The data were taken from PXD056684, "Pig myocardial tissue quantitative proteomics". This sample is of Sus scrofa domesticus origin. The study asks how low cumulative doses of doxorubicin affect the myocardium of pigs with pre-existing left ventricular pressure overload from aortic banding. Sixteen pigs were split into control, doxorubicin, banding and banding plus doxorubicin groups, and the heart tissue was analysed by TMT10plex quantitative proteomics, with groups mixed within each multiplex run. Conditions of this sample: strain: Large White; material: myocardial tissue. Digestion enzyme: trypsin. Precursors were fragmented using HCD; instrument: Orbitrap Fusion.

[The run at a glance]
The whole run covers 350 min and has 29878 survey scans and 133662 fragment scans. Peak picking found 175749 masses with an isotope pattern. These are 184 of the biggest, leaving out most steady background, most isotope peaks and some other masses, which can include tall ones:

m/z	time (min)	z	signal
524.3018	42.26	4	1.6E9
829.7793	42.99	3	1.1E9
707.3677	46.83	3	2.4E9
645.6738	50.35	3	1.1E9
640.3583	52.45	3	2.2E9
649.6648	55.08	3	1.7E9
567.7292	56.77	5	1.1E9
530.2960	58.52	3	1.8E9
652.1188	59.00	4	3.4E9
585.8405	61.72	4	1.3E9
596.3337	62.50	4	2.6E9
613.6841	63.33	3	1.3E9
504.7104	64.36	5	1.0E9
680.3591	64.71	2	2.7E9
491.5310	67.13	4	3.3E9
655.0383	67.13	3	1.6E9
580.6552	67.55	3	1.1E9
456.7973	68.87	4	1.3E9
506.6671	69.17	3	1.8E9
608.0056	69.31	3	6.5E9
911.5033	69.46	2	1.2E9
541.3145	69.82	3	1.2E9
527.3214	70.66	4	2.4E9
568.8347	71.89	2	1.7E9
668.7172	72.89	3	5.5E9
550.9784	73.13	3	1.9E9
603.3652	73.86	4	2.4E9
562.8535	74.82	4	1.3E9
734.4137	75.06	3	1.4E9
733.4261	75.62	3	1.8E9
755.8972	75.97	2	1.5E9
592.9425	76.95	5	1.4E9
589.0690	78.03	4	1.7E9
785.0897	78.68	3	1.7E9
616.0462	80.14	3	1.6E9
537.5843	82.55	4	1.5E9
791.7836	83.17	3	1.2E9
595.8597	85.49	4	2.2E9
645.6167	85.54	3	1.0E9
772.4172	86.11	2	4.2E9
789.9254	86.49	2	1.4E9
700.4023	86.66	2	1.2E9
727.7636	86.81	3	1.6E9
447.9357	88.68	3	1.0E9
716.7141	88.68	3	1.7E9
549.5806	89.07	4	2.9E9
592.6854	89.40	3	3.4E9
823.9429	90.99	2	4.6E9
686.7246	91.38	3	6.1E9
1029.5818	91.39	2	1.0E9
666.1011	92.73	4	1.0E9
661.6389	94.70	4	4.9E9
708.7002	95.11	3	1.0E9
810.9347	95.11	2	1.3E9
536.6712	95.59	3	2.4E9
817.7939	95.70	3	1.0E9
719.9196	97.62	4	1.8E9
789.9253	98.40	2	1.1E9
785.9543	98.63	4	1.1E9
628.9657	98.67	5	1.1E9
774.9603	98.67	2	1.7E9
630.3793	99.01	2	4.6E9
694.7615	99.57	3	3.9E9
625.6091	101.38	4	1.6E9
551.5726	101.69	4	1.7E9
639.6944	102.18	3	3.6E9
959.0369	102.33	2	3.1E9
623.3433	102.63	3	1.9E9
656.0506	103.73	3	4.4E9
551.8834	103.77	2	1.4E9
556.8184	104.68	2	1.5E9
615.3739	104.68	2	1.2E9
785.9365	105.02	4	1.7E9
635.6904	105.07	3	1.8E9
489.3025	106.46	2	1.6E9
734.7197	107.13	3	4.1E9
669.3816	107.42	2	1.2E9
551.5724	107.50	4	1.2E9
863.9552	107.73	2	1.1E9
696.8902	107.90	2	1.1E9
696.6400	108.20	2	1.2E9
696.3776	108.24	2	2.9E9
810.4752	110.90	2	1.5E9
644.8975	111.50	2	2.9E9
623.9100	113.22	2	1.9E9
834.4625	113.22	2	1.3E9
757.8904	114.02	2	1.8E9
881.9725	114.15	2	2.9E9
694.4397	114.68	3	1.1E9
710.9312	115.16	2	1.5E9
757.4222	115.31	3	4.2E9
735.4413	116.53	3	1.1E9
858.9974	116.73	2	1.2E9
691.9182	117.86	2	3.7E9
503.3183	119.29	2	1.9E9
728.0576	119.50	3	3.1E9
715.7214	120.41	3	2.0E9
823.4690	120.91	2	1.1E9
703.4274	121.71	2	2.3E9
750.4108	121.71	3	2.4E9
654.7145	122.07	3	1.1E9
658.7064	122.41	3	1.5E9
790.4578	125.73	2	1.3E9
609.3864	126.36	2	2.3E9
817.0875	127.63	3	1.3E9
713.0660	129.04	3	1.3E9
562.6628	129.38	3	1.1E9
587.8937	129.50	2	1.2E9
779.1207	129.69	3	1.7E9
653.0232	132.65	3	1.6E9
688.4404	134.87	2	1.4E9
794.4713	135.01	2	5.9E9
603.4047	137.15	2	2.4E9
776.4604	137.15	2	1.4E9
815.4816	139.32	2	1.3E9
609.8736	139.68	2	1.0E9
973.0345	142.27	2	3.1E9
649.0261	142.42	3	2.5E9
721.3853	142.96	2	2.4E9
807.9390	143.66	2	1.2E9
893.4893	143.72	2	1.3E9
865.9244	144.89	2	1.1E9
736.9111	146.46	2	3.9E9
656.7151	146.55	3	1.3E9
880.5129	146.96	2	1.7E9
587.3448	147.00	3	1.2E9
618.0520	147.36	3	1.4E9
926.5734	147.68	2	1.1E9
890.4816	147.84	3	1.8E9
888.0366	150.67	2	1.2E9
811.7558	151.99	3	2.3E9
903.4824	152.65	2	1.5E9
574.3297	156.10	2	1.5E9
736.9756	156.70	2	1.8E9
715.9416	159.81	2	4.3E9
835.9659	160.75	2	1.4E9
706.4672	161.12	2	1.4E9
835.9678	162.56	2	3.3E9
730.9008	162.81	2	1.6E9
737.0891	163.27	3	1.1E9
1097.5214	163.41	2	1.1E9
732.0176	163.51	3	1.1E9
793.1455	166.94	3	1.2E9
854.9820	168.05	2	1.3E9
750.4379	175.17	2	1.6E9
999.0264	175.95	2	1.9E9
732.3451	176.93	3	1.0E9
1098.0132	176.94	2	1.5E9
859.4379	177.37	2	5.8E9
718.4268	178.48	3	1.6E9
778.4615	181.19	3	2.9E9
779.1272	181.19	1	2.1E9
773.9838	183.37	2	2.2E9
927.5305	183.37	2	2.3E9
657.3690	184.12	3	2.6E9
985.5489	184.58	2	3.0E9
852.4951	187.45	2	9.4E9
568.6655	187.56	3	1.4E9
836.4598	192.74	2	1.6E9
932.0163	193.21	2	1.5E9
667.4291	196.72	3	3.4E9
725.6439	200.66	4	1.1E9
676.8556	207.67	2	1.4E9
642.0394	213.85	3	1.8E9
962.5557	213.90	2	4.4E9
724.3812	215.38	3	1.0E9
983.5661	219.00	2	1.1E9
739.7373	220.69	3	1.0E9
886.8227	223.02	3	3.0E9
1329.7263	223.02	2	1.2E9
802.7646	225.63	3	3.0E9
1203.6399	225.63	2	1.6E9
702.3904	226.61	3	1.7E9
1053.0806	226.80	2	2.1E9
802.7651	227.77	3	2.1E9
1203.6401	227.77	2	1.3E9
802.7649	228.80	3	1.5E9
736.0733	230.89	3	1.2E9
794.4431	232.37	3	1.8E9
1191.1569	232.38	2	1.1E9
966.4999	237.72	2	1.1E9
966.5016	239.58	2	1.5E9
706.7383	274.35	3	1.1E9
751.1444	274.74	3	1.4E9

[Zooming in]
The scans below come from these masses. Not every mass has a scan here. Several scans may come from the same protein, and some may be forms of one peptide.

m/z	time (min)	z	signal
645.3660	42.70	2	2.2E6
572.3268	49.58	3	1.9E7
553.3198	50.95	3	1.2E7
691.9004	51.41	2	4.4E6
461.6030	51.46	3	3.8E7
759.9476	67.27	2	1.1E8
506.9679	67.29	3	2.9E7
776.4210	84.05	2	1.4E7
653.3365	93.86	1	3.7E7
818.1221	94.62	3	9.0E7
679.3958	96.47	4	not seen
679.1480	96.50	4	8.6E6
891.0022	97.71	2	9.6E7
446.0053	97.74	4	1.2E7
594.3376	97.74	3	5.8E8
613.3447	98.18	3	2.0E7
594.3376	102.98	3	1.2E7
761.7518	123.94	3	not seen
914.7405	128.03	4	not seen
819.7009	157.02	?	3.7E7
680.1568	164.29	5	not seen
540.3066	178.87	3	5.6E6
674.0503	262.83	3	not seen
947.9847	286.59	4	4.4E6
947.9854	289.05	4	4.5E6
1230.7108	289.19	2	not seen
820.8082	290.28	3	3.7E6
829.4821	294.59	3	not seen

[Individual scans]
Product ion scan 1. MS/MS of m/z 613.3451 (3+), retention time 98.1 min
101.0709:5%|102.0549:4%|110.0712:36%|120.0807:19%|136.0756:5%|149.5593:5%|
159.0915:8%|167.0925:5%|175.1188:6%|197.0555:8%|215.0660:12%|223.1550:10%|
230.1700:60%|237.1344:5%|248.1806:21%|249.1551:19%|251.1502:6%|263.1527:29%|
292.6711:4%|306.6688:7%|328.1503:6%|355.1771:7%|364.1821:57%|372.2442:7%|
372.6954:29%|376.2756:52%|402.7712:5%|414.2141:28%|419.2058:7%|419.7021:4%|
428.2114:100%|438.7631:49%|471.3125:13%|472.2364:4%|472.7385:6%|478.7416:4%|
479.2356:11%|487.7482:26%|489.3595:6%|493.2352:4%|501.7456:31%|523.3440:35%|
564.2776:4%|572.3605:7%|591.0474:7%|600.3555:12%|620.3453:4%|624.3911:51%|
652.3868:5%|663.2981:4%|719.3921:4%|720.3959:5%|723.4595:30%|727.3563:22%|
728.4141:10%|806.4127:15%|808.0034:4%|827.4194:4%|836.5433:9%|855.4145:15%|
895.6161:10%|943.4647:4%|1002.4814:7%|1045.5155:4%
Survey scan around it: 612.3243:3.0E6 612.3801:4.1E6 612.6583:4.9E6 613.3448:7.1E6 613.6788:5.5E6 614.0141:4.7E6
Top hit: (tmt)-TH(cam)SDQFLVTFK(tmt) [0.75]
Protein: ATP synthase subunit gamma (ATP5C1, A0A0B8RW24), if the peptide is right
Peak annotations: {"101.0709": "imm. Q", "110.0712": "imm. H", "120.0807": "imm. F", "230.1700": "tag ion", "263.1527": "b(2)++", "306.6688": "b(3)++", "355.1771": "b(4)-H2O++", "364.1821": "b(4)++", "376.2756": "y(1)+", "419.2058": "b(5)-H2O++", "419.7021": "b(5)-NH3++", "428.2114": "b(5)++", "493.2352": "b(6)-NH3++", "501.7456": "b(6)++", "523.3440": "y(2)+", "624.3911": "y(3)+", "723.4595": "y(4)+", "727.3563": "b(4)+", "827.4194": "a(5)+", "836.5433": "y(5)+", "855.4145": "b(5)+", "1002.4814": "b(6)+"}

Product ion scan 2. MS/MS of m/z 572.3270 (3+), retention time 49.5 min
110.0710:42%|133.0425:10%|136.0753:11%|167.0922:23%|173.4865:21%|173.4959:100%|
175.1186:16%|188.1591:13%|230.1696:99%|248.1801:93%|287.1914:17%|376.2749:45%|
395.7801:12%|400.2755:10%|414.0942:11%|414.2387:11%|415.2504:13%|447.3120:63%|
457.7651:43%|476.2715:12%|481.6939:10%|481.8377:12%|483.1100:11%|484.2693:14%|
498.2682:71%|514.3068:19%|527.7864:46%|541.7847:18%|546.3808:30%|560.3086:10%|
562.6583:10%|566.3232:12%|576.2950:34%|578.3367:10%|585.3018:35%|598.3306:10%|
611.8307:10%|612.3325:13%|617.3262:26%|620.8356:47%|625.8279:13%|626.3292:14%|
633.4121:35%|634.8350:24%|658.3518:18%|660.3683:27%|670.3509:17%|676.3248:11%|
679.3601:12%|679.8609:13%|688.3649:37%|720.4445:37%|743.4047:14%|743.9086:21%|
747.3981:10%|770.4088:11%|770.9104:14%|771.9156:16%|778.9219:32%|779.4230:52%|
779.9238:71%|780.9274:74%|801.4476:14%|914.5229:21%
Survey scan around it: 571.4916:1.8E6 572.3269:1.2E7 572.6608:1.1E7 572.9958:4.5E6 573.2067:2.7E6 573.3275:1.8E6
Top hit: (tmt)-GLC(cam)GAIH(cam)SSVAK(tmt) [0.90]
Protein: ATP synthase subunit gamma (ATP5C1, A0A0B8RW24)
Peak annotations: {"110.0710": "imm. H", "133.0425": "imm. C(cam)", "230.1696": "tag ion", "287.1914": "b(1)+", "376.2749": "y(1)+", "400.2755": "b(2)+", "447.3120": "y(2)+", "457.7651": "y(6)++", "498.2682": "b(7)++", "514.3068": "y(7)++", "541.7847": "b(8)++", "546.3808": "y(3)+", "560.3086": "b(3)+", "566.3232": "prec-H2O+++", "576.2950": "b(9)-H2O++", "578.3367": "y(9)++", "585.3018": "b(9)++", "617.3262": "b(4)+", "625.8279": "b(10)-H2O++", "626.3292": "b(10)-H2O++ isotope", "633.4121": "y(4)+", "634.8350": "b(10)++", "658.3518": "y(10)++", "660.3683": "a(5)+", "670.3509": "b(11)++", "688.3649": "b(5)+", "720.4445": "y(5)+", "801.4476": "b(6)+", "914.5229": "y(6)+"}

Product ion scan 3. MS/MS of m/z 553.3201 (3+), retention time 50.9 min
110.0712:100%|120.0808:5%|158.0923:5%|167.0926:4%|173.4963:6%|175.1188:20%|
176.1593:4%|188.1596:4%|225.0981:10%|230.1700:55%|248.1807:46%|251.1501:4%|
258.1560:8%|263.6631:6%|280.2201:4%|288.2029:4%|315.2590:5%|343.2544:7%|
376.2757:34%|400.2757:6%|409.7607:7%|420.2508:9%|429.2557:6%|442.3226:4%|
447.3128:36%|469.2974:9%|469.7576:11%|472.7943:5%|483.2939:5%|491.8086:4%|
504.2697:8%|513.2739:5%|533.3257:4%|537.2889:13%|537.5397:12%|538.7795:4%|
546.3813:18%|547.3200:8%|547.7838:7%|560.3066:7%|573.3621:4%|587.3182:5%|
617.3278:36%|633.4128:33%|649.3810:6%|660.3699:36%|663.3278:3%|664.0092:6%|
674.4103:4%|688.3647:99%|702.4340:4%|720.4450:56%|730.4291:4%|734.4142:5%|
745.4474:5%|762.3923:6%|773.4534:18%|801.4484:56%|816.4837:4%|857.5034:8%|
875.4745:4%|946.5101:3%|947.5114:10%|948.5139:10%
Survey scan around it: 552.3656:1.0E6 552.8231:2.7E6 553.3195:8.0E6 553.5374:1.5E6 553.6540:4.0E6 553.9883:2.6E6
Against scan 2, the neutral mass is about 57.02 Da lighter. Shared peaks include scan 2's b(4)+, b(5)+, b(6)+, y(1)+, y(2)+, y(3)+, y(4)+ and y(5)+. Shifted by that mass, divided by the ion's charge: that scan's b(7)++ to 469.7576, b(8)++ to 513.2739, y(6)+ to 857.5034, y(6)++ to 429.2557.
Top hit: (tmt)-GLC(cam)GAIHSSVAK(tmt) [0.98]
Protein: ATP synthase subunit gamma (ATP5C1, A0A0B8RW24)
Peak annotations: {"110.0712": "imm. H", "225.0981": "internal-HS", "230.1700": "tag ion", "251.1501": "internal-IH", "376.2757": "y(1)+", "400.2757": "b(2)+", "420.2508": "y(6)-H2O++", "429.2557": "y(6)++", "447.3128": "y(2)+", "469.7576": "b(7)++", "504.2697": "b(8)-H2O++", "513.2739": "b(8)++", "546.3813": "y(3)+", "547.3200": "prec-H2O+++", "547.7838": "b(9)-H2O++", "560.3066": "b(3)+", "617.3278": "b(4)+", "633.4128": "y(4)+", "660.3699": "a(5)+", "688.3647": "b(5)+", "702.4340": "y(5)-H2O+", "720.4450": "y(5)+", "773.4534": "a(6)+", "801.4484": "b(6)+", "857.5034": "y(6)+"}
Looks chimeric with: (tmt)-LVMTAANR [z=2] - y(1)+ 175.1188, b(2)+ 442.3226, b(3)+ 573.3621, y(6)+ 663.3278, b(4)+ 674.4103, b(5)+ 745.4474, y(7)+ 762.3923, b(6)+ 816.4837

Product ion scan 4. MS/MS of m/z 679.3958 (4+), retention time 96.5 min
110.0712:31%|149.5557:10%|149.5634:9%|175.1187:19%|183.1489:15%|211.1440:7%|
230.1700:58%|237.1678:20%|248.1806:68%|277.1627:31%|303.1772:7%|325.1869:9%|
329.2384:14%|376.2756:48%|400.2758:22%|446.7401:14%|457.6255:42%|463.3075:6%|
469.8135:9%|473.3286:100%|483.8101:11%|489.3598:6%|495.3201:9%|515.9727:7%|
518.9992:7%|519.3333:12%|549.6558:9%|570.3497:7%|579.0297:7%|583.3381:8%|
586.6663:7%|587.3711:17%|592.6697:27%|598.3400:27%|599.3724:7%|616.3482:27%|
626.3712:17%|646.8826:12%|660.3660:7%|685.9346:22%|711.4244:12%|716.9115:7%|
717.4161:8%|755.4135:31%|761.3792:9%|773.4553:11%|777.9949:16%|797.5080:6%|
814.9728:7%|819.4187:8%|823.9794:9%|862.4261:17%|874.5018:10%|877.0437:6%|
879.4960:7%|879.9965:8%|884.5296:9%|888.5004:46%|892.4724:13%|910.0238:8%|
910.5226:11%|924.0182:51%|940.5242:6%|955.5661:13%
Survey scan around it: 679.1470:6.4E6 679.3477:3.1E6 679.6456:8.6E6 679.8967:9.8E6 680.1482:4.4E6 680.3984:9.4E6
Top hit: (tmt)-K(tmt)DVK(tmt)PDLAPTVTSELEQR at M+1 [0.65]
Protein: Cardiomyopathy-associated protein 5 (CMYA5, A0A8D0USL1), if the peptide is right
Peak annotations: {"175.1187": "y(1)+", "230.1700": "tag ion", "303.1772": "y(2)+", "457.6255": "b(6)+++", "495.3201": "b(7)+++", "518.9992": "b(8)+++", "519.3333": "b(8)+++ isotope", "685.9346": "b(6)++", "761.3792": "y(6)+", "777.9949": "b(8)++", "862.4261": "y(7)+", "877.0437": "b(10)++"}

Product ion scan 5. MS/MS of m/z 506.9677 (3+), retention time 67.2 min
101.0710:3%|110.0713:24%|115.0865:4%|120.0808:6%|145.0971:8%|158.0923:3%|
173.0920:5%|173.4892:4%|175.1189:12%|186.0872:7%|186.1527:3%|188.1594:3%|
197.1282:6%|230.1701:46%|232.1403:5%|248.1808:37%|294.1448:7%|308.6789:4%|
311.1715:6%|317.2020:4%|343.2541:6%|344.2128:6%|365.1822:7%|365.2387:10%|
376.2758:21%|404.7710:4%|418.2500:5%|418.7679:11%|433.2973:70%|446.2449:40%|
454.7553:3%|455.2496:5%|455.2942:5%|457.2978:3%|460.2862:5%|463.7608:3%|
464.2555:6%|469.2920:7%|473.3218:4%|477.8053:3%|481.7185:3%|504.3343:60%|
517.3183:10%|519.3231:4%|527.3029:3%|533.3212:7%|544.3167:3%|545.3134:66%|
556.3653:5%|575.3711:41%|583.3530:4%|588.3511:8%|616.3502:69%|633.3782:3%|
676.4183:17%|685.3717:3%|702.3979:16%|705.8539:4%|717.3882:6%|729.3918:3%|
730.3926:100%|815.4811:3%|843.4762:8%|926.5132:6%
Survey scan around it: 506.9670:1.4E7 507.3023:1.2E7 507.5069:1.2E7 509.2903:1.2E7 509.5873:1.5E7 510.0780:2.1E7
Top hit: (tmt)-SEVANLTAAGK(tmt) [0.99]
Protein: ATP synthase subunit gamma (ATP5C1, A0A0B8RW24)
Peak annotations: {"145.0971": "internal-TA-CO", "158.0923": "internal-AN-CO", "173.0920": "internal-TA", "186.0872": "internal-AN", "230.1701": "tag ion", "317.2020": "b(1)+", "376.2758": "y(1)+", "418.2500": "a(2)+", "433.2973": "y(2)+", "446.2449": "b(2)+", "504.3343": "y(3)+", "517.3183": "a(3)+", "527.3029": "b(3)-H2O+", "545.3134": "b(3)+", "575.3711": "y(4)+", "588.3511": "a(4)+", "616.3502": "b(4)+", "676.4183": "y(5)+", "702.3979": "a(5)+", "730.3926": "b(5)+", "815.4811": "a(6)+", "843.4762": "b(6)+", "926.5132": "b(7)-H2O+"}

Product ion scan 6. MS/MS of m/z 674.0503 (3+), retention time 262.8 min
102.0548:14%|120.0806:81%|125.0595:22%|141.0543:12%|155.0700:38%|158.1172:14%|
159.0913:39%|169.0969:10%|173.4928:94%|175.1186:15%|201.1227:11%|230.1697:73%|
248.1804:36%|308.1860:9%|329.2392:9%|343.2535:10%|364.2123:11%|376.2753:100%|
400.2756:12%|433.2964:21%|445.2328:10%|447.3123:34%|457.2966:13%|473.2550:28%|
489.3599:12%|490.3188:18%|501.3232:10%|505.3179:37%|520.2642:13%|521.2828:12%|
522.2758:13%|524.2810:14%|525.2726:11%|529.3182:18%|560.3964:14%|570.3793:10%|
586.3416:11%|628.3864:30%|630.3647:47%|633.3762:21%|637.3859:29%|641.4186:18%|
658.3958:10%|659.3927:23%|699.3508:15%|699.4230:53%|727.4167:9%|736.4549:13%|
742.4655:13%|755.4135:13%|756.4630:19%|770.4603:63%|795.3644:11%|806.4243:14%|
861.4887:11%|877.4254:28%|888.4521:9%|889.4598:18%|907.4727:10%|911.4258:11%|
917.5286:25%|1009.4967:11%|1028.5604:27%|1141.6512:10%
Top hit: (tmt)-VQLAEFLEDLQEK(tmt) [0.99]
Protein: Cardiomyopathy-associated protein 5 (CMYA5, A0A8D0USL1)
Peak annotations: {"102.0548": "imm. E", "120.0806": "imm. F", "230.1697": "tag ion", "308.1860": "y(3)-H2O++", "329.2392": "b(1)+", "376.2753": "y(1)+", "457.2966": "b(2)+", "505.3179": "y(2)+", "570.3793": "b(3)+", "633.3762": "y(3)+", "641.4186": "b(4)+", "742.4655": "a(5)+", "770.4603": "b(5)+", "861.4887": "y(5)+", "917.5286": "b(6)+", "1141.6512": "b(8)-H2O+"}

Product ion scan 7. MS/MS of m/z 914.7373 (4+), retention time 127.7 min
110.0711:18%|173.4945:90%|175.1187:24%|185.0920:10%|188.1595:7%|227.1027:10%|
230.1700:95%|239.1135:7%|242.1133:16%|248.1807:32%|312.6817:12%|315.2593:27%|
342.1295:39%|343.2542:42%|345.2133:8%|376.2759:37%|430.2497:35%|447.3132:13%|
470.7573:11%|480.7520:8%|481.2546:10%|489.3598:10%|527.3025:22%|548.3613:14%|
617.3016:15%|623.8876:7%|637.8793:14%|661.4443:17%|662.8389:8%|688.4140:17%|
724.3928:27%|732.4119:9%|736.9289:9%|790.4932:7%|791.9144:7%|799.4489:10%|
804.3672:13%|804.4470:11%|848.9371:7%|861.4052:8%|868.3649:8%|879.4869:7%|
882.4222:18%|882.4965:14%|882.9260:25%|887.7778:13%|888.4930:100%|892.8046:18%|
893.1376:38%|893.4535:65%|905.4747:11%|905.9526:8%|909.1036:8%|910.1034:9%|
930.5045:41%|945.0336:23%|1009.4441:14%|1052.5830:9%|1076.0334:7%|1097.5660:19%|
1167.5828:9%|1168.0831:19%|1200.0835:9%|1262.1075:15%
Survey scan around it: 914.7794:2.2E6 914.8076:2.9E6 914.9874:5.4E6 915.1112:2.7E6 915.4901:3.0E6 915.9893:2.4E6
Top hit: (tmt)-AEPPPSTSTPEDLSQLPSTDEAEK(tmt)AEIK(tmt) at M+1 [0.90]
Protein: Cardiomyopathy-associated protein 5 (CMYA5, A0A8D0USL1)
Peak annotations: {"230.1700": "tag ion", "342.1295": "internal-PED", "376.2759": "y(1)+", "430.2497": "b(2)+", "489.3598": "y(2)+", "527.3025": "b(3)+", "623.8876": "y(7)++", "688.4140": "y(8)++", "879.4869": "y(12)-H2O++", "888.4930": "y(12)++", "945.0336": "y(13)++", "1052.5830": "y(15)++", "1097.5660": "b(9)+"}

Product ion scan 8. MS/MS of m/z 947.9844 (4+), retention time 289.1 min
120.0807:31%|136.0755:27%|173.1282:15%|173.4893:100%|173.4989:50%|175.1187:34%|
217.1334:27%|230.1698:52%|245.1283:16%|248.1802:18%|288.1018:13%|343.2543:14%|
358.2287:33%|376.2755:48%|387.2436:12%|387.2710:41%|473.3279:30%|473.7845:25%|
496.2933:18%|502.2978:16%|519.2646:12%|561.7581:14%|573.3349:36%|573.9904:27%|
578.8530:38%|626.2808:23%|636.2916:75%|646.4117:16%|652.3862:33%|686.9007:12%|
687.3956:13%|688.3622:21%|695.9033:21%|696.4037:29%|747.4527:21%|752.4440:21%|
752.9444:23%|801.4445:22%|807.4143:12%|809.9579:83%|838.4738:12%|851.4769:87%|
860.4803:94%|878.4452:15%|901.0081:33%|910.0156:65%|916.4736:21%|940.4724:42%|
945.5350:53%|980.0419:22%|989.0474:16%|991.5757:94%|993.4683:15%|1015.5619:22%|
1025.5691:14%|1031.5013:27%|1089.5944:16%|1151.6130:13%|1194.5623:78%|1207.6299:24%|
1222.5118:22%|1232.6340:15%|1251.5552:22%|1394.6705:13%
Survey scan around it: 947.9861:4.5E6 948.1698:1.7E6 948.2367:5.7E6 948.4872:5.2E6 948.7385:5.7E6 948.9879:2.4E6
Top hit: (tmt)-TEEK(tmt)PIFSLDTVASAESMSIYDDIDADVLR [0.99]
Protein: ATP synthase subunit gamma (ATP5C1, A0A0B8RW24)
Peak annotations: {"120.0807": "imm. F", "136.0755": "imm. Y", "175.1187": "y(1)+", "230.1698": "tag ion", "387.2710": "y(3)+", "473.7845": "b(4)++", "502.2978": "y(4)+", "573.3349": "y(5)+", "578.8530": "b(6)++", "652.3862": "b(7)++", "686.9007": "b(8)-H2O++", "687.3956": "b(8)-NH3++", "688.3622": "y(6)+", "695.9033": "b(8)++", "696.4037": "b(8)++ isotope", "752.4440": "b(9)++", "752.9444": "b(9)++ isotope", "801.4445": "y(7)+", "809.9579": "b(10)++", "851.4769": "b(11)-H2O++", "860.4803": "b(11)++", "901.0081": "b(12)-H2O++", "910.0156": "b(12)++", "916.4736": "y(8)+", "945.5350": "b(13)++", "980.0419": "b(14)-H2O++", "989.0474": "b(14)++", "1015.5619": "b(15)-H2O++", "1031.5013": "y(9)+", "1194.5623": "y(10)+", "1232.6340": "b(19)-H2O++", "1394.6705": "y(12)+"}

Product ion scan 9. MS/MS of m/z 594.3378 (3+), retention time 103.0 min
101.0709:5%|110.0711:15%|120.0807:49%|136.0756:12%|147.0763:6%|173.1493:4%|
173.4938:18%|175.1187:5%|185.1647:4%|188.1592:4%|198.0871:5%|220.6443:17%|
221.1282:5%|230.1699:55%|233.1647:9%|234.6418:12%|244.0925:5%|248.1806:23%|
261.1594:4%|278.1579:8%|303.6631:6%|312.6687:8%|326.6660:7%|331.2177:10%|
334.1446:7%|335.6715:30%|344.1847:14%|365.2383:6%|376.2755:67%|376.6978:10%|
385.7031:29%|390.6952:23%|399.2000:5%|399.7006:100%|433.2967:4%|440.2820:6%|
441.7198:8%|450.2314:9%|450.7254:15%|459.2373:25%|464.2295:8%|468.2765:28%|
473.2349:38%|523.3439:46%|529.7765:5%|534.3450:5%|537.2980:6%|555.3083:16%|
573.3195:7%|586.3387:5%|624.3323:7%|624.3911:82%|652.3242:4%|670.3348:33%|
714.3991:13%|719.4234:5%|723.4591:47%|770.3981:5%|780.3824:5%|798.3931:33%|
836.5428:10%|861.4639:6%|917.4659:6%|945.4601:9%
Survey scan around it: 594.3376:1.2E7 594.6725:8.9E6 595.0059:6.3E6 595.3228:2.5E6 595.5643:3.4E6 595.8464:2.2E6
Top hit: (tmt)-THSDQFLVTFK(tmt) [0.99]
Protein: ATP synthase subunit gamma (ATP5C1, A0A0B8RW24)
Peak annotations: {"101.0709": "imm. Q", "110.0711": "imm. H", "120.0807": "imm. F", "230.1699": "tag ion", "233.1647": "internal-FL-CO", "234.6418": "b(2)++", "244.0925": "internal-DQ", "261.1594": "internal-FL", "278.1579": "b(3)++", "326.6660": "b(4)-H2O++", "331.2177": "b(1)+", "335.6715": "b(4)++", "376.2755": "y(1)+", "390.6952": "b(5)-H2O++", "399.7006": "b(5)++", "440.2820": "a(2)+", "464.2295": "b(6)-H2O++", "468.2765": "b(2)+", "473.2349": "b(6)++", "523.3439": "y(2)+", "529.7765": "b(7)++", "537.2980": "b(3)-H2O+", "555.3083": "b(3)+", "624.3911": "y(3)+", "652.3242": "b(4)-H2O+", "670.3348": "b(4)+", "723.4591": "y(4)+", "770.3981": "a(5)+", "780.3824": "b(5)-H2O+", "798.3931": "b(5)+", "836.5428": "y(5)+", "917.4659": "a(6)+", "945.4601": "b(6)+"}

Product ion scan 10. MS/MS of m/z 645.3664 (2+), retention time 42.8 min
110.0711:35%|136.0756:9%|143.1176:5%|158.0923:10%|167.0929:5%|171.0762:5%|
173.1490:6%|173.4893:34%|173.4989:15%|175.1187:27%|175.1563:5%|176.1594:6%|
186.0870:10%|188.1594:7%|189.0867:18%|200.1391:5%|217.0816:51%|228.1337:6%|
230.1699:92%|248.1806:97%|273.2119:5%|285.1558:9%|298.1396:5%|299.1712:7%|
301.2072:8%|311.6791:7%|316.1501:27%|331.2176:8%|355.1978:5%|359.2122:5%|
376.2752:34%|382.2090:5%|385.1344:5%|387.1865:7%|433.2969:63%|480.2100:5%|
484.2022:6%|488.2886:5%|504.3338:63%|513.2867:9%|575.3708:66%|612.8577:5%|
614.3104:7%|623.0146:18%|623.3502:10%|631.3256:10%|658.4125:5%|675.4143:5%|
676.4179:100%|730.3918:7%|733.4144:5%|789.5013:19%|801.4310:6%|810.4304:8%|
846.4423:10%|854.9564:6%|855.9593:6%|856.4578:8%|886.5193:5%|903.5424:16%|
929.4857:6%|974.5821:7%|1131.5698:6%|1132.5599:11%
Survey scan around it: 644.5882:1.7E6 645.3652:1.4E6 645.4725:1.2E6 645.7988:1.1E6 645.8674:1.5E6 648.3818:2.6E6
Compared with scan 5, the neutral mass is about 229.16 Da lighter. Recurring here: that scan's y(1)+, y(2)+, y(3)+, y(4)+ and y(5)+. Moved by the same mass: that scan's b(2)+ to 217.0816, b(3)+ to 316.1501, b(4)+ to 387.1865, b(6)+ to 614.3104.
Top hit: SEVANLTAAGK(tmt) [0.99]
Protein: ATP synthase subunit gamma (ATP5C1, A0A0B8RW24)
Peak annotations: {"158.0923": "internal-AN-CO", "186.0870": "internal-AN", "189.0867": "a(2)+", "200.1391": "internal-NL-CO", "217.0816": "b(2)+", "228.1337": "internal-NL", "230.1699": "tag ion", "285.1558": "internal-VAN", "298.1396": "b(3)-H2O+", "299.1712": "internal-ANL", "316.1501": "b(3)+", "376.2752": "y(1)+", "387.1865": "b(4)+", "433.2969": "y(2)+", "484.2022": "b(5)-NH3+", "504.3338": "y(3)+", "575.3708": "y(4)+", "614.3104": "b(6)+", "658.4125": "y(5)-H2O+", "676.4179": "y(5)+", "789.5013": "y(6)+", "886.5193": "y(7)-NH3+", "903.5424": "y(7)+", "974.5821": "y(8)+"}

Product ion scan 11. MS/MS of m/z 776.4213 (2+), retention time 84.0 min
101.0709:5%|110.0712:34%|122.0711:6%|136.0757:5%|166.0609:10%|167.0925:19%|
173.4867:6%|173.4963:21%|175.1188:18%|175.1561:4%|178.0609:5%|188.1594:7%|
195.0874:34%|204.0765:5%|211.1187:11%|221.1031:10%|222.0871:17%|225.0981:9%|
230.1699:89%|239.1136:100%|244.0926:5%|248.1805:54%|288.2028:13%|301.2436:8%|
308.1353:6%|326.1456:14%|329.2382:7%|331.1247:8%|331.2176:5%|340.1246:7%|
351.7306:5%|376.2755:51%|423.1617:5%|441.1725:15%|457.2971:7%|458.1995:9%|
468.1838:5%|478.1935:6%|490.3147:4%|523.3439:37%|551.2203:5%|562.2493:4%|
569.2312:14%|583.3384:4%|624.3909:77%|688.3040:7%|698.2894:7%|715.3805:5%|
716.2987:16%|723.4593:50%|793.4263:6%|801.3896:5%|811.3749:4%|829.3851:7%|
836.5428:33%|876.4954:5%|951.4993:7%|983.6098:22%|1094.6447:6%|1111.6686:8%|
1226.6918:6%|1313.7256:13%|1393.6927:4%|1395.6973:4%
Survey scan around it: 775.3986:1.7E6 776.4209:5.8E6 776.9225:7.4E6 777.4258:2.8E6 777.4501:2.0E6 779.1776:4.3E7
Against scan 9, this peptide measures about 229.16 Da lighter. Recurring here: scan 9's y(1)+, y(2)+, y(3)+, y(4)+ and y(5)+. Shifted by that mass: scan 9's b(2)+ to 239.1136, b(3)+ to 326.1456, b(4)+ to 441.1725, b(5)+ to 569.2312, b(6)+ to 716.2987.
Top hit: THSDQFLVTFK(tmt) [0.99]
Protein: ATP synthase subunit gamma (ATP5C1, A0A0B8RW24)
Peak annotations: {"101.0709": "imm. Q", "110.0712": "imm. H", "211.1187": "a(2)+", "221.1031": "b(2)-H2O+", "225.0981": "internal-HS", "230.1699": "tag ion", "239.1136": "b(2)+", "244.0926": "internal-DQ", "308.1353": "b(3)-H2O+", "326.1456": "b(3)+", "331.1247": "internal-SDQ", "340.1246": "internal-HSD", "376.2755": "y(1)+", "423.1617": "b(4)-H2O+", "441.1725": "b(4)+", "468.1838": "internal-HSDQ", "478.1935": "internal-SDQF", "523.3439": "y(2)+", "551.2203": "b(5)-H2O+", "569.2312": "b(5)+", "624.3909": "y(3)+", "688.3040": "a(6)+", "698.2894": "b(6)-H2O+", "716.2987": "b(6)+", "723.4593": "y(4)+", "801.3896": "a(7)+", "811.3749": "b(7)-H2O+", "829.3851": "b(7)+", "836.5428": "y(5)+", "983.6098": "y(6)+", "1094.6447": "y(7)-NH3+", "1111.6686": "y(7)+", "1226.6918": "y(8)+", "1313.7256": "y(9)+"}

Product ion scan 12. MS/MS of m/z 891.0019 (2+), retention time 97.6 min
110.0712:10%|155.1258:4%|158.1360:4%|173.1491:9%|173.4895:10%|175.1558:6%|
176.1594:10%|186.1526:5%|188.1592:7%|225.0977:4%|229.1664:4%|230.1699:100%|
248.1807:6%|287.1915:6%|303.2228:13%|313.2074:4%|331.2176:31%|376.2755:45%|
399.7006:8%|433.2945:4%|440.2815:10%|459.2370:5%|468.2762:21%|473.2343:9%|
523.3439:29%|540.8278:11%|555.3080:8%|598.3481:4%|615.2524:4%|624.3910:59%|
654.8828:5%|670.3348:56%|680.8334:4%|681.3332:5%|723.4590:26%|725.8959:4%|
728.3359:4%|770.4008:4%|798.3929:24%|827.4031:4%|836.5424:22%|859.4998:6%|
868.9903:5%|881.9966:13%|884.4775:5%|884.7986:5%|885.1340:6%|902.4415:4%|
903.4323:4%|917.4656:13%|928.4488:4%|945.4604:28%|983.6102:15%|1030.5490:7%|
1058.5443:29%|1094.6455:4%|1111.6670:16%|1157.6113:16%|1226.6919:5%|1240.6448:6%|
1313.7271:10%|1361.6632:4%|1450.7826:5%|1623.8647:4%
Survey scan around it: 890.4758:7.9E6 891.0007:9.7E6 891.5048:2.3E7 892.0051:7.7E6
Same neutral mass as scan 9, in a different charge state, but 5 min earlier. Recurring here: scan 9's b(5)++, b(6)+, b(6)++, y(1)+, y(2)+, y(3)+, y(4)+ and y(5)+.
Top hit: (tmt)-THSDQFLVTFK(tmt) [0.99]
Protein: ATP synthase subunit gamma (ATP5C1, A0A0B8RW24)
Peak annotations: {"110.0712": "imm. H", "225.0977": "internal-HS", "230.1699": "tag ion", "303.2228": "a(1)+", "331.2176": "b(1)+", "376.2755": "y(1)+", "399.7006": "b(5)++", "440.2815": "a(2)+", "468.2762": "b(2)+", "473.2343": "b(6)++", "523.3439": "y(2)+", "555.3080": "b(3)+", "624.3910": "y(3)+", "670.3348": "b(4)+", "723.4590": "y(4)+", "725.8959": "y(10)++", "770.4008": "a(5)+", "798.3929": "b(5)+", "836.5424": "y(5)+", "881.9966": "prec-H2O++", "917.4656": "a(6)+", "945.4604": "b(6)+", "983.6102": "y(6)+", "1030.5490": "a(7)+", "1058.5443": "b(7)+", "1094.6455": "y(7)-NH3+", "1111.6670": "y(7)+", "1157.6113": "b(8)+", "1226.6919": "y(8)+", "1240.6448": "b(9)-H2O+", "1313.7271": "y(9)+", "1450.7826": "y(10)+"}

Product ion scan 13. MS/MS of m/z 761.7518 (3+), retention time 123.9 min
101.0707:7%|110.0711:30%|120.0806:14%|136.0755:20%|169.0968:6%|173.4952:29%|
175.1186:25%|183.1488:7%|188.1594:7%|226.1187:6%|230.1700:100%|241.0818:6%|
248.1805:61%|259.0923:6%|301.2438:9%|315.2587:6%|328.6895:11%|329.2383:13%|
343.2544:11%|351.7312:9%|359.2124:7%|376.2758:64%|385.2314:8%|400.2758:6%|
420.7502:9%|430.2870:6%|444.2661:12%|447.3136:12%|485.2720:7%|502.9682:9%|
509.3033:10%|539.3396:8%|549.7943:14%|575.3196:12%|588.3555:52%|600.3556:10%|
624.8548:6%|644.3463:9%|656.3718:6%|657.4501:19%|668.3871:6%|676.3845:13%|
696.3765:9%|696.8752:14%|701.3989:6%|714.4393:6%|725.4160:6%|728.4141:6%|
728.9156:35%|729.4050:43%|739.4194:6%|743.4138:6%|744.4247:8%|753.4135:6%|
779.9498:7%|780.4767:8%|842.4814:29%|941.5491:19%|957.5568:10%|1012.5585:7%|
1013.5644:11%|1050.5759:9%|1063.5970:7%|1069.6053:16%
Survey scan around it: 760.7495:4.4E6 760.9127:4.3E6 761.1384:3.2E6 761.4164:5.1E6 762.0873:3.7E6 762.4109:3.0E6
Top hit: (tmt)-ELQELVQYPVEHPDK(tmt) at M+1 [0.90]
Protein: a variant or close relative of Transitional endoplasmic reticulum ATPase (VCP, P03974)
Peak annotations: {"101.0707": "imm. Q", "110.0711": "imm. H", "136.0755": "imm. Y", "230.1700": "tag ion", "359.2124": "b(1)+", "376.2758": "y(1)+", "588.3555": "y(3)+", "600.3556": "b(3)+", "701.3989": "a(4)+", "725.4160": "y(4)+", "729.4050": "b(4)+", "842.4814": "b(5)+", "941.5491": "b(6)+", "1050.5759": "y(7)+", "1069.6053": "b(7)+"}
Looks chimeric with: (tmt)-AAHFLAEEVEPALGNEK(tmt) [z=3] - b(3)+ 509.3033, b(4)+ 656.3718, y(4)+ 676.3845, y(7)+ 957.5568

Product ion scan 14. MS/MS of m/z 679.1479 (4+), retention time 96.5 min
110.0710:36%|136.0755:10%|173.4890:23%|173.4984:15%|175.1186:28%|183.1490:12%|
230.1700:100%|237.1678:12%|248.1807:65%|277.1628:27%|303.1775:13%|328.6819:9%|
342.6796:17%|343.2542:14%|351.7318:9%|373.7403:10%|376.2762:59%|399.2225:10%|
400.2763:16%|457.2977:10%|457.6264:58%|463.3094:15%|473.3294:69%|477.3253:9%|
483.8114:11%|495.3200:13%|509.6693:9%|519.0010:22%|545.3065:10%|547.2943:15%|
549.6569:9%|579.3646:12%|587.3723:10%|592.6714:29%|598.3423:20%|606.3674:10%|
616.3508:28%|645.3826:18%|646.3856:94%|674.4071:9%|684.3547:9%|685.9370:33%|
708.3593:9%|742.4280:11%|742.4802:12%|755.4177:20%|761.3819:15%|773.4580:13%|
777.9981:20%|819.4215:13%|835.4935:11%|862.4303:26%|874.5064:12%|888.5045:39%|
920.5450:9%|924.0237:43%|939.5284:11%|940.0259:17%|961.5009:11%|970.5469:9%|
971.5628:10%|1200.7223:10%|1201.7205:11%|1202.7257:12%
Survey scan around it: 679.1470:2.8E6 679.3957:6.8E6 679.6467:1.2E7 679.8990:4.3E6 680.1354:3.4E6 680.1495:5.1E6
Top hit: (tmt)-K(tmt)DVK(tmt)PDLAPTVTSELEQR [0.99]
Protein: Cardiomyopathy-associated protein 5 (CMYA5, A0A8D0USL1)
Peak annotations: {"175.1186": "y(1)+", "230.1700": "tag ion", "303.1775": "y(2)+", "351.7318": "b(2)++", "457.6264": "b(6)+++", "495.3200": "b(7)+++", "519.0010": "b(8)+++", "545.3065": "y(4)+", "685.9370": "b(6)++", "742.4802": "b(7)++", "761.3819": "y(6)+", "777.9981": "b(8)++", "862.4303": "y(7)+", "961.5009": "y(8)+"}

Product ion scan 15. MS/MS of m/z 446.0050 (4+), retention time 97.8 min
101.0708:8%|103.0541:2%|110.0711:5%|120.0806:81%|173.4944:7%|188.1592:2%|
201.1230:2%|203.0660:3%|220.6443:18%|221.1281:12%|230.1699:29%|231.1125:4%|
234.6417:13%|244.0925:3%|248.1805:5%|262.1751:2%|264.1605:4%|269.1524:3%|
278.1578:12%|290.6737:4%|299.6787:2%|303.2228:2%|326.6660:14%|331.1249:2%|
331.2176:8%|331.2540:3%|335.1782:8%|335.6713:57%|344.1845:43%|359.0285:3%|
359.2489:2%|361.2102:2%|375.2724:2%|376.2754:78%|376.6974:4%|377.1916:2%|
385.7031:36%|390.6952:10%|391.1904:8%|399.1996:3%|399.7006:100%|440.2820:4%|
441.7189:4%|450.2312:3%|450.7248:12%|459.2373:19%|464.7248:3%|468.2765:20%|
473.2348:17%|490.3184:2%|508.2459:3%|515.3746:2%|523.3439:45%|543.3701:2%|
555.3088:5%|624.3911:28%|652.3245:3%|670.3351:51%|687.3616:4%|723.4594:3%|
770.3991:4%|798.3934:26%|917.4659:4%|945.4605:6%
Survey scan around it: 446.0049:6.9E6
Same neutral mass as scan 9, in a different charge state, but 5 min earlier. Shared peaks include scan 9's b(5)+, b(5)++, b(6)+, b(6)++, y(1)+, y(2)+, y(3)+ and y(4)+.
Top hit: (tmt)-THSDQFLVTFK(tmt) [0.99]
Protein: ATP synthase subunit gamma (ATP5C1, A0A0B8RW24)
Peak annotations: {"101.0708": "imm. Q", "110.0711": "imm. H", "120.0806": "imm. F", "201.1230": "internal-VT", "203.0660": "internal-SD", "230.1699": "tag ion", "234.6417": "b(2)++", "244.0925": "internal-DQ", "262.1751": "y(2)++", "269.1524": "b(3)-H2O++", "278.1578": "b(3)++", "303.2228": "a(1)+", "326.6660": "b(4)-H2O++", "331.1249": "internal-SDQ", "331.2176": "b(1)+", "335.6713": "b(4)++", "359.2489": "y(1)-NH3+", "376.2754": "y(1)+", "390.6952": "b(5)-H2O++", "391.1904": "b(5)-NH3++", "399.7006": "b(5)++", "440.2820": "a(2)+", "464.7248": "b(6)-NH3++", "468.2765": "b(2)+", "473.2348": "b(6)++", "523.3439": "y(2)+", "555.3088": "b(3)+", "624.3911": "y(3)+", "652.3245": "b(4)-H2O+", "670.3351": "b(4)+", "723.4594": "y(4)+", "770.3991": "a(5)+", "798.3934": "b(5)+", "917.4659": "a(6)+", "945.4605": "b(6)+"}

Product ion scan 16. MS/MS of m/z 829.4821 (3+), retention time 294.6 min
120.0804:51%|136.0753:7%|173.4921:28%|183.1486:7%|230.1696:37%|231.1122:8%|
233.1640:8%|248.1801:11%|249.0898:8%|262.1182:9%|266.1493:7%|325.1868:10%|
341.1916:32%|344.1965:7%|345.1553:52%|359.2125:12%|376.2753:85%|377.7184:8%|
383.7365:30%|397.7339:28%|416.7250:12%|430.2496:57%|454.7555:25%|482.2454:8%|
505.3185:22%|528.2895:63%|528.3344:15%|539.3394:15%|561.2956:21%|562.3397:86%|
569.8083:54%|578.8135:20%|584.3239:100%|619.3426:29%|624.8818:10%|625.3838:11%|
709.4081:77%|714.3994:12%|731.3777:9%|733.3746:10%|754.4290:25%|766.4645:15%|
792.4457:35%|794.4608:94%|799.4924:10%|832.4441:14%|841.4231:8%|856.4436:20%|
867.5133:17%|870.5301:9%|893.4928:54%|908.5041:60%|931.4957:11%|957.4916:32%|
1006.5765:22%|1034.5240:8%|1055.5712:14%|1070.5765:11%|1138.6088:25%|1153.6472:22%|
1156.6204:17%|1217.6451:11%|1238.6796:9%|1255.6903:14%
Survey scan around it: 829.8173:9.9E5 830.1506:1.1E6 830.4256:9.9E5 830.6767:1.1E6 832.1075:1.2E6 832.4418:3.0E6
Top hit: (tmt)-AINPELLEEPPALAFLYK(tmt) [0.99]
Protein: Cardiomyopathy-associated protein 5 (CMYA5, A0A8D0USL1)
Peak annotations: {"120.0804": "imm. F", "136.0753": "imm. Y", "230.1696": "tag ion", "376.2753": "y(1)+", "528.3344": "b(3)+", "539.3394": "y(2)+", "624.8818": "y(9)++", "625.3838": "b(4)+", "754.4290": "b(5)+", "799.4924": "y(4)+", "867.5133": "b(6)+", "870.5301": "y(5)+", "1238.6796": "b(9)+"}
Looks chimeric with: (tmt)-M(ox)GVEAVMALLEGTPDTPAC(cam)VVSLSGNQAVR [z=4] - y(7)+ 731.3777, b(5)+ 733.3746, b(6)+ 832.4441, y(9)+ 931.4957, b(8)+ 1034.5240

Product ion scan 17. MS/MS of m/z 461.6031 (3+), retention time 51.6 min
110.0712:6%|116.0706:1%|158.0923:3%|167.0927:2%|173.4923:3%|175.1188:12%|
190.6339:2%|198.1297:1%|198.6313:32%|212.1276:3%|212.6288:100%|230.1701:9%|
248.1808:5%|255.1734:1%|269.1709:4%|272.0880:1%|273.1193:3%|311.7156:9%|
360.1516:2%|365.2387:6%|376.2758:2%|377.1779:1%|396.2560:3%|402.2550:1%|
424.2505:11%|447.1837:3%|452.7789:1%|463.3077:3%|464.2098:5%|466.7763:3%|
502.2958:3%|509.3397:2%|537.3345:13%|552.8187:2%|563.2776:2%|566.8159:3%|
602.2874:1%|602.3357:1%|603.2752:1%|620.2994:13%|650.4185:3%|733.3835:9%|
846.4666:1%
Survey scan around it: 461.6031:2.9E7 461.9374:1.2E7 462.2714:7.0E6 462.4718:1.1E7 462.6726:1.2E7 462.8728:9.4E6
Top hit: (tmt)-H(cam)LIIGVSSDR [0.90]
Protein: ATP synthase subunit gamma (ATP5C1, A0A0B8RW24)
Peak annotations: {"110.0712": "imm. H", "158.0923": "y(1)-NH3+", "175.1188": "y(1)+", "212.6288": "b(1)++", "230.1701": "tag ion", "269.1709": "b(2)++", "273.1193": "y(2)-NH3+", "360.1516": "y(3)-NH3+", "377.1779": "y(3)+", "396.2560": "a(1)+", "424.2505": "b(1)+", "447.1837": "y(4)-NH3+", "464.2098": "y(4)+", "509.3397": "a(2)+", "537.3345": "b(2)+", "563.2776": "y(5)+", "602.2874": "y(6)-H2O+", "603.2752": "y(6)-NH3+", "620.2994": "y(6)+", "650.4185": "b(3)+", "733.3835": "y(7)+", "846.4666": "y(8)+"}

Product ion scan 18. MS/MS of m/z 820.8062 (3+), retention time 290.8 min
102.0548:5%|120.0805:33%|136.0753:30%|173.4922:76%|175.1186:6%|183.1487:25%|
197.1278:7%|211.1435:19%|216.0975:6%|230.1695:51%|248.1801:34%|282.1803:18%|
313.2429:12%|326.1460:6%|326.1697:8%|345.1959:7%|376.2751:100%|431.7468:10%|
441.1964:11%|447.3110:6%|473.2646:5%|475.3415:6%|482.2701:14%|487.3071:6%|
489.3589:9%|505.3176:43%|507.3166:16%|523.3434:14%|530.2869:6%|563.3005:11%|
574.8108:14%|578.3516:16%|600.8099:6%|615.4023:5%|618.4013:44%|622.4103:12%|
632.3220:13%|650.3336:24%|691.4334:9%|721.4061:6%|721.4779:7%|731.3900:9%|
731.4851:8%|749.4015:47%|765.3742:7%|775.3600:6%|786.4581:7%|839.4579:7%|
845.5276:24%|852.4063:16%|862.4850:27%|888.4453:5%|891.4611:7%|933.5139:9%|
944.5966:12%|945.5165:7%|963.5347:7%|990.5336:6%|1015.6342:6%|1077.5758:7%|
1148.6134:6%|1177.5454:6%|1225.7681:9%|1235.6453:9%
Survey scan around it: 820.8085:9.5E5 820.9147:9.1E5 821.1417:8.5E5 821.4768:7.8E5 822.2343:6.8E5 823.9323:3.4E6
Top hit: (tmt)-DFASVLTNASPLAVNLLEK(tmt) [0.99]
Protein: Mitogen-activated protein kinase (MAPK12, A0A8D1B2L6)
Peak annotations: {"102.0548": "imm. E", "120.0805": "imm. F", "183.1487": "internal-PL-CO", "211.1435": "internal-PL", "216.0975": "internal-TN", "230.1695": "tag ion", "282.1803": "internal-PLA", "345.1959": "b(1)+", "376.2751": "y(1)+", "487.3071": "y(2)-H2O+", "505.3176": "y(2)+", "563.3005": "b(3)+", "618.4013": "y(3)+", "632.3220": "b(4)-H2O+", "650.3336": "b(4)+", "721.4061": "a(5)+", "731.3900": "b(5)-H2O+", "731.4851": "y(4)+", "749.4015": "b(5)+", "845.5276": "y(5)+", "862.4850": "b(6)+", "944.5966": "y(6)+", "945.5165": "b(7)-H2O+", "963.5347": "b(7)+", "1015.6342": "y(7)+", "1077.5758": "b(8)+", "1148.6134": "b(9)+", "1225.7681": "y(9)+", "1235.6453": "b(10)+"}

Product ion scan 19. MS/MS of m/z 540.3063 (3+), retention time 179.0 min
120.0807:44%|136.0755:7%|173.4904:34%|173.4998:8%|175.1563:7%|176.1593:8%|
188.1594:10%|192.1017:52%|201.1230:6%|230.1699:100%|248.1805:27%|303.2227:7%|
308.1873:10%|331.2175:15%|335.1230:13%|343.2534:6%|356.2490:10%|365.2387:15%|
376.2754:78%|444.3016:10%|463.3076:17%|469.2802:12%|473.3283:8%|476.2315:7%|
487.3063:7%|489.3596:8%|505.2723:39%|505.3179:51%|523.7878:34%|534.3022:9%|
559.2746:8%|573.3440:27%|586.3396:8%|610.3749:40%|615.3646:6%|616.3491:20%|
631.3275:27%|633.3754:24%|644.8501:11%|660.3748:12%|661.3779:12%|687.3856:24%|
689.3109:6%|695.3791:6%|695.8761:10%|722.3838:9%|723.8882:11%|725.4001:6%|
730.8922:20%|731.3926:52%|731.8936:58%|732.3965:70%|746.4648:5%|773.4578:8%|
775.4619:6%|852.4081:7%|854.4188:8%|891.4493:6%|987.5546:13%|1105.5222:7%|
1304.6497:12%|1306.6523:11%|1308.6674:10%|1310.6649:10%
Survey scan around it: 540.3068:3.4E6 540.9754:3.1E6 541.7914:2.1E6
Top hit: (tmt)-TVASATTANEIRR [0.90]
Protein: RALBP1 associated Eps domain containing 1 (A0A8D1DE61)
Peak annotations: {"230.1699": "tag ion", "303.2227": "a(1)+", "331.2175": "b(1)+", "444.3016": "y(3)+", "473.3283": "a(3)+", "534.3022": "prec-H2O+++", "573.3440": "y(4)+", "644.8501": "y(12)++", "687.3856": "y(5)+"}

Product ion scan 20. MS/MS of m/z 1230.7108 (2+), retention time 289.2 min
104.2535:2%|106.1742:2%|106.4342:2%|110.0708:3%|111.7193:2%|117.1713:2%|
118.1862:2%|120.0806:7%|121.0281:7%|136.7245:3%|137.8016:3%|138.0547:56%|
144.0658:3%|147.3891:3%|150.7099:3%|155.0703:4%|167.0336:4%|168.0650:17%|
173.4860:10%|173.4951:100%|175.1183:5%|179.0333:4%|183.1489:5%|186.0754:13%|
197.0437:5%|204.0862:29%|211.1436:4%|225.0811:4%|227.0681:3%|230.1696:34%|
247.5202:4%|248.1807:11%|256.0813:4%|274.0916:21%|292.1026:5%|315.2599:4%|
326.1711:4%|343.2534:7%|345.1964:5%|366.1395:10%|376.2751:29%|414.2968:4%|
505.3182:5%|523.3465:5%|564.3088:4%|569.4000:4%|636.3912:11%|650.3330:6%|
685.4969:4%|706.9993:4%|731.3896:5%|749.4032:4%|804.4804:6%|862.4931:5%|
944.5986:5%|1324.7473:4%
Same neutral mass as scan 18, at another charge, but 2 min earlier. Shared peaks include scan 18's b(1)+, b(4)+, b(5)+, b(6)+, y(1)+, y(2)+ and y(6)+.
Top hit: (tmt)-DFASVLTNASPLAVNLLEK(tmt) [0.90]
Protein: Mitogen-activated protein kinase (MAPK12, A0A8D1B2L6)
Peak annotations: {"120.0806": "imm. F", "230.1696": "tag ion", "345.1964": "b(1)+", "376.2751": "y(1)+", "505.3182": "y(2)+", "650.3330": "b(4)+", "731.3896": "b(5)-H2O+", "749.4032": "b(5)+", "862.4931": "b(6)+", "944.5986": "y(6)+"}

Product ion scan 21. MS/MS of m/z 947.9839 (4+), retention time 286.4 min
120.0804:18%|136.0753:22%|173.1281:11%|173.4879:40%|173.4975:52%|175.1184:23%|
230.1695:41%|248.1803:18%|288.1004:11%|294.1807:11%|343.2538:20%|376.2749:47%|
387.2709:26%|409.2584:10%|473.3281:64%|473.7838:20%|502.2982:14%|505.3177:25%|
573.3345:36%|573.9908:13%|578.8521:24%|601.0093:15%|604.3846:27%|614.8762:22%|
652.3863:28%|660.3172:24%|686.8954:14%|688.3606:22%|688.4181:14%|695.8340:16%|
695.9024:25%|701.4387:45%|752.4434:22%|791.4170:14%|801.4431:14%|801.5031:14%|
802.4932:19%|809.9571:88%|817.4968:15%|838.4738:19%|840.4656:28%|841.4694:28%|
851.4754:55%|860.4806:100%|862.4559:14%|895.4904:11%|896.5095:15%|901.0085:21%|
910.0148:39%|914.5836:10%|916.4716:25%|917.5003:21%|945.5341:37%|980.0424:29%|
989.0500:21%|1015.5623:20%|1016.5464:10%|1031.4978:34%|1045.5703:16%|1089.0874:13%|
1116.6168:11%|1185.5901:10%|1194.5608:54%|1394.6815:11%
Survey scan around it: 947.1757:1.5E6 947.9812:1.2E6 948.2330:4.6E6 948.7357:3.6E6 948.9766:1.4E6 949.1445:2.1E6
The same precursor as scan 8, but 3 min earlier. Recurring here: scan 8's y(4)+, y(5)+, y(6)+, y(7)+, y(8)+, y(9)+, y(10)+ and y(12)+.
Top hit: (tmt)-TEEK(tmt)PIFSLDTVASAESMSIYDDIDADVLR [0.99]
Protein: ATP synthase subunit gamma (ATP5C1, A0A0B8RW24)
Peak annotations: {"120.0804": "imm. F", "136.0753": "imm. Y", "175.1184": "y(1)+", "230.1695": "tag ion", "387.2709": "y(3)+", "473.7838": "b(4)++", "502.2982": "y(4)+", "573.3345": "y(5)+", "578.8521": "b(6)++", "652.3863": "b(7)++", "686.8954": "b(8)-H2O++", "688.3606": "y(6)+", "695.9024": "b(8)++", "752.4434": "b(9)++", "801.4431": "y(7)+", "809.9571": "b(10)++", "851.4754": "b(11)-H2O++", "860.4806": "b(11)++", "901.0085": "b(12)-H2O++", "910.0148": "b(12)++", "916.4716": "y(8)+", "945.5341": "b(13)++", "980.0424": "b(14)-H2O++", "989.0500": "b(14)++", "1015.5623": "b(15)-H2O++", "1031.4978": "y(9)+", "1089.0874": "b(16)++", "1194.5608": "y(10)+", "1394.6815": "y(12)+"}

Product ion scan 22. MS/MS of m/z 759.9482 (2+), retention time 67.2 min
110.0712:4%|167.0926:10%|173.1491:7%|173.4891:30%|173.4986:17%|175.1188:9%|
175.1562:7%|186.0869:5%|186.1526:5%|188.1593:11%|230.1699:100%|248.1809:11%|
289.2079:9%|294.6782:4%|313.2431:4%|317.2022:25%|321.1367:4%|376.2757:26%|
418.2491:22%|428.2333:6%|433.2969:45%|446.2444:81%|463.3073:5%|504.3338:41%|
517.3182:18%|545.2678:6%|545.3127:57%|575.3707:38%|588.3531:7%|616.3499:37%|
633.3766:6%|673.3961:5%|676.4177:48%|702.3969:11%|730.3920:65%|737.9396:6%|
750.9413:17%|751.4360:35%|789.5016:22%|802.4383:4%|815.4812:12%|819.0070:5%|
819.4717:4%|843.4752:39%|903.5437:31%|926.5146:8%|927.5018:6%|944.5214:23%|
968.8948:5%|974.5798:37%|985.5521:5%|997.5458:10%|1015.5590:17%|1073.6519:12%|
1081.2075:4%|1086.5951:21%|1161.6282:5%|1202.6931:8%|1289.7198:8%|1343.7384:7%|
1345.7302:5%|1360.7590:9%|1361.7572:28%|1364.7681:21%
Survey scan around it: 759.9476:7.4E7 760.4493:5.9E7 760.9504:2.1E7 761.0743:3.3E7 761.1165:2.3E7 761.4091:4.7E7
The same neutral mass as scan 5, at another charge and at about the same time. The peaks in common include scan 5's b(4)+, b(5)+, b(6)+, y(1)+, y(2)+, y(3)+, y(4)+ and y(5)+.
Top hit: (tmt)-SEVANLTAAGK(tmt) [0.99]
Protein: ATP synthase subunit gamma (ATP5C1, A0A0B8RW24)
Peak annotations: {"186.0869": "internal-AN", "230.1699": "tag ion", "289.2079": "a(1)+", "317.2022": "b(1)+", "376.2757": "y(1)+", "418.2491": "a(2)+", "428.2333": "b(2)-H2O+", "433.2969": "y(2)+", "446.2444": "b(2)+", "504.3338": "y(3)+", "517.3182": "a(3)+", "545.3127": "b(3)+", "575.3707": "y(4)+", "588.3531": "a(4)+", "616.3499": "b(4)+", "676.4177": "y(5)+", "702.3969": "a(5)+", "730.3920": "b(5)+", "750.9413": "prec-H2O++", "751.4360": "prec-NH3++", "789.5016": "y(6)+", "815.4812": "a(6)+", "843.4752": "b(6)+", "903.5437": "y(7)+", "926.5146": "b(7)-H2O+", "927.5018": "b(7)-NH3+", "944.5214": "b(7)+", "974.5798": "y(8)+", "997.5458": "b(8)-H2O+", "1015.5590": "b(8)+", "1073.6519": "y(9)+", "1086.5951": "b(9)+", "1202.6931": "y(10)+"}

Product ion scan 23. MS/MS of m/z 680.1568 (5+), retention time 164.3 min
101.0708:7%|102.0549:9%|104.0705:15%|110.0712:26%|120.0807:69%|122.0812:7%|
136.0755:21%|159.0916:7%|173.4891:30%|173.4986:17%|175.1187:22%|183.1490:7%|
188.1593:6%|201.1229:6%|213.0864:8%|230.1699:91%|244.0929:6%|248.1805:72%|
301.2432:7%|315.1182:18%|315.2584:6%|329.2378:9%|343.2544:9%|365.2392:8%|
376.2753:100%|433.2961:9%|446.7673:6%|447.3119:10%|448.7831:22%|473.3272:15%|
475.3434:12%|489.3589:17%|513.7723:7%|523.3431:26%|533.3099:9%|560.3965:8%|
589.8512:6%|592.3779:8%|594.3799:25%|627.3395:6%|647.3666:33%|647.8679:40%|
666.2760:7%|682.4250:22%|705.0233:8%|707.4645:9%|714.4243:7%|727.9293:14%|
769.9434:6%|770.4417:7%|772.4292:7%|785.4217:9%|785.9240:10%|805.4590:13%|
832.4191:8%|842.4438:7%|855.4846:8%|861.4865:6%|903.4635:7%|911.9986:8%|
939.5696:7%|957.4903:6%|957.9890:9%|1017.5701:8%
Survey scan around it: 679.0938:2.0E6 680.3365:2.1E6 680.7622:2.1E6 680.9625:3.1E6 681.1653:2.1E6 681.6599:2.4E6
Top hit: not identified

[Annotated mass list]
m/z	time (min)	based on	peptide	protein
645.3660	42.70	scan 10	SEVANLTAAGK(tmt)	ATP5C1
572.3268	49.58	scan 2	(tmt)-GLC(cam)GAIH(cam)SSVAK(tmt)	ATP5C1
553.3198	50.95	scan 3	(tmt)-GLC(cam)GAIHSSVAK(tmt)	ATP5C1
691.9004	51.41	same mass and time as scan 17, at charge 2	(tmt)-H(cam)LIIGVSSDR	ATP5C1
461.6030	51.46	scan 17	(tmt)-H(cam)LIIGVSSDR	ATP5C1
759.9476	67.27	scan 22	(tmt)-SEVANLTAAGK(tmt)	ATP5C1
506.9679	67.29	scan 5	(tmt)-SEVANLTAAGK(tmt)	ATP5C1
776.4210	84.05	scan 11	THSDQFLVTFK(tmt)	ATP5C1
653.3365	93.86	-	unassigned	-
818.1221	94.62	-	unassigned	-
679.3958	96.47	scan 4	(tmt)-K(tmt)DVK(tmt)PDLAPTVTSELEQR at M+1 (uncertain)	CMYA5, if the peptide is right
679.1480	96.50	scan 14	(tmt)-K(tmt)DVK(tmt)PDLAPTVTSELEQR	CMYA5
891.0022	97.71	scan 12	(tmt)-THSDQFLVTFK(tmt)	ATP5C1
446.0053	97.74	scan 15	(tmt)-THSDQFLVTFK(tmt)	ATP5C1
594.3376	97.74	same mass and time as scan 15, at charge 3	(tmt)-THSDQFLVTFK(tmt)	ATP5C1
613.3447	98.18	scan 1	(tmt)-TH(cam)SDQFLVTFK(tmt) (uncertain)	ATP5C1, if the peptide is right
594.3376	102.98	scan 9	(tmt)-THSDQFLVTFK(tmt)	ATP5C1
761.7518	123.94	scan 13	(tmt)-ELQELVQYPVEHPDK(tmt) at M+1	a variant or close relative of VCP
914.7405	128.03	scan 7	(tmt)-AEPPPSTSTPEDLSQLPSTDEAEK(tmt)AEIK(tmt) at M+1	CMYA5
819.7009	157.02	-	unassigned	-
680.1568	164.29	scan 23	unassigned	-
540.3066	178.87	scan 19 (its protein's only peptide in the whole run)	(tmt)-TVASATTANEIRR	RALBP1 associated Eps domain containing 1 (A0A8D1DE61) (rests on one peptide)
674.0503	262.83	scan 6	(tmt)-VQLAEFLEDLQEK(tmt)	CMYA5
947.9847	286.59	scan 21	(tmt)-TEEK(tmt)PIFSLDTVASAESMSIYDDIDADVLR	ATP5C1
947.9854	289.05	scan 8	(tmt)-TEEK(tmt)PIFSLDTVASAESMSIYDDIDADVLR	ATP5C1
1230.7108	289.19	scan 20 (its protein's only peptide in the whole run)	(tmt)-DFASVLTNASPLAVNLLEK(tmt)	MAPK12 (rests on one peptide)
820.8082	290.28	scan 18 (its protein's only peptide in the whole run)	(tmt)-DFASVLTNASPLAVNLLEK(tmt)	MAPK12 (rests on one peptide)
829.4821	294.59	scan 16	(tmt)-AINPELLEEPPALAFLYK(tmt)	CMYA5

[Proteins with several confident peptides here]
- Scans 2, 3, 5, 8, 9, 10, 11, 12, 15, 17, 21 and 22: 5 peptides of ATP synthase subunit gamma (ATP5C1, A0A0B8RW24). These scans cover residues 91-112, 116-126, 144-154 and 198-227 of its 298 residues. Scan 1 may belong here too.
- Scans 6, 7, 14 and 16: 4 peptides of Cardiomyopathy-associated protein 5 (CMYA5, A0A8D0USL1). These scans cover residues 1526-1553, 1712-1729, 3541-3558 and 3909-3921 of its 4431 residues. Scan 4 may belong here too.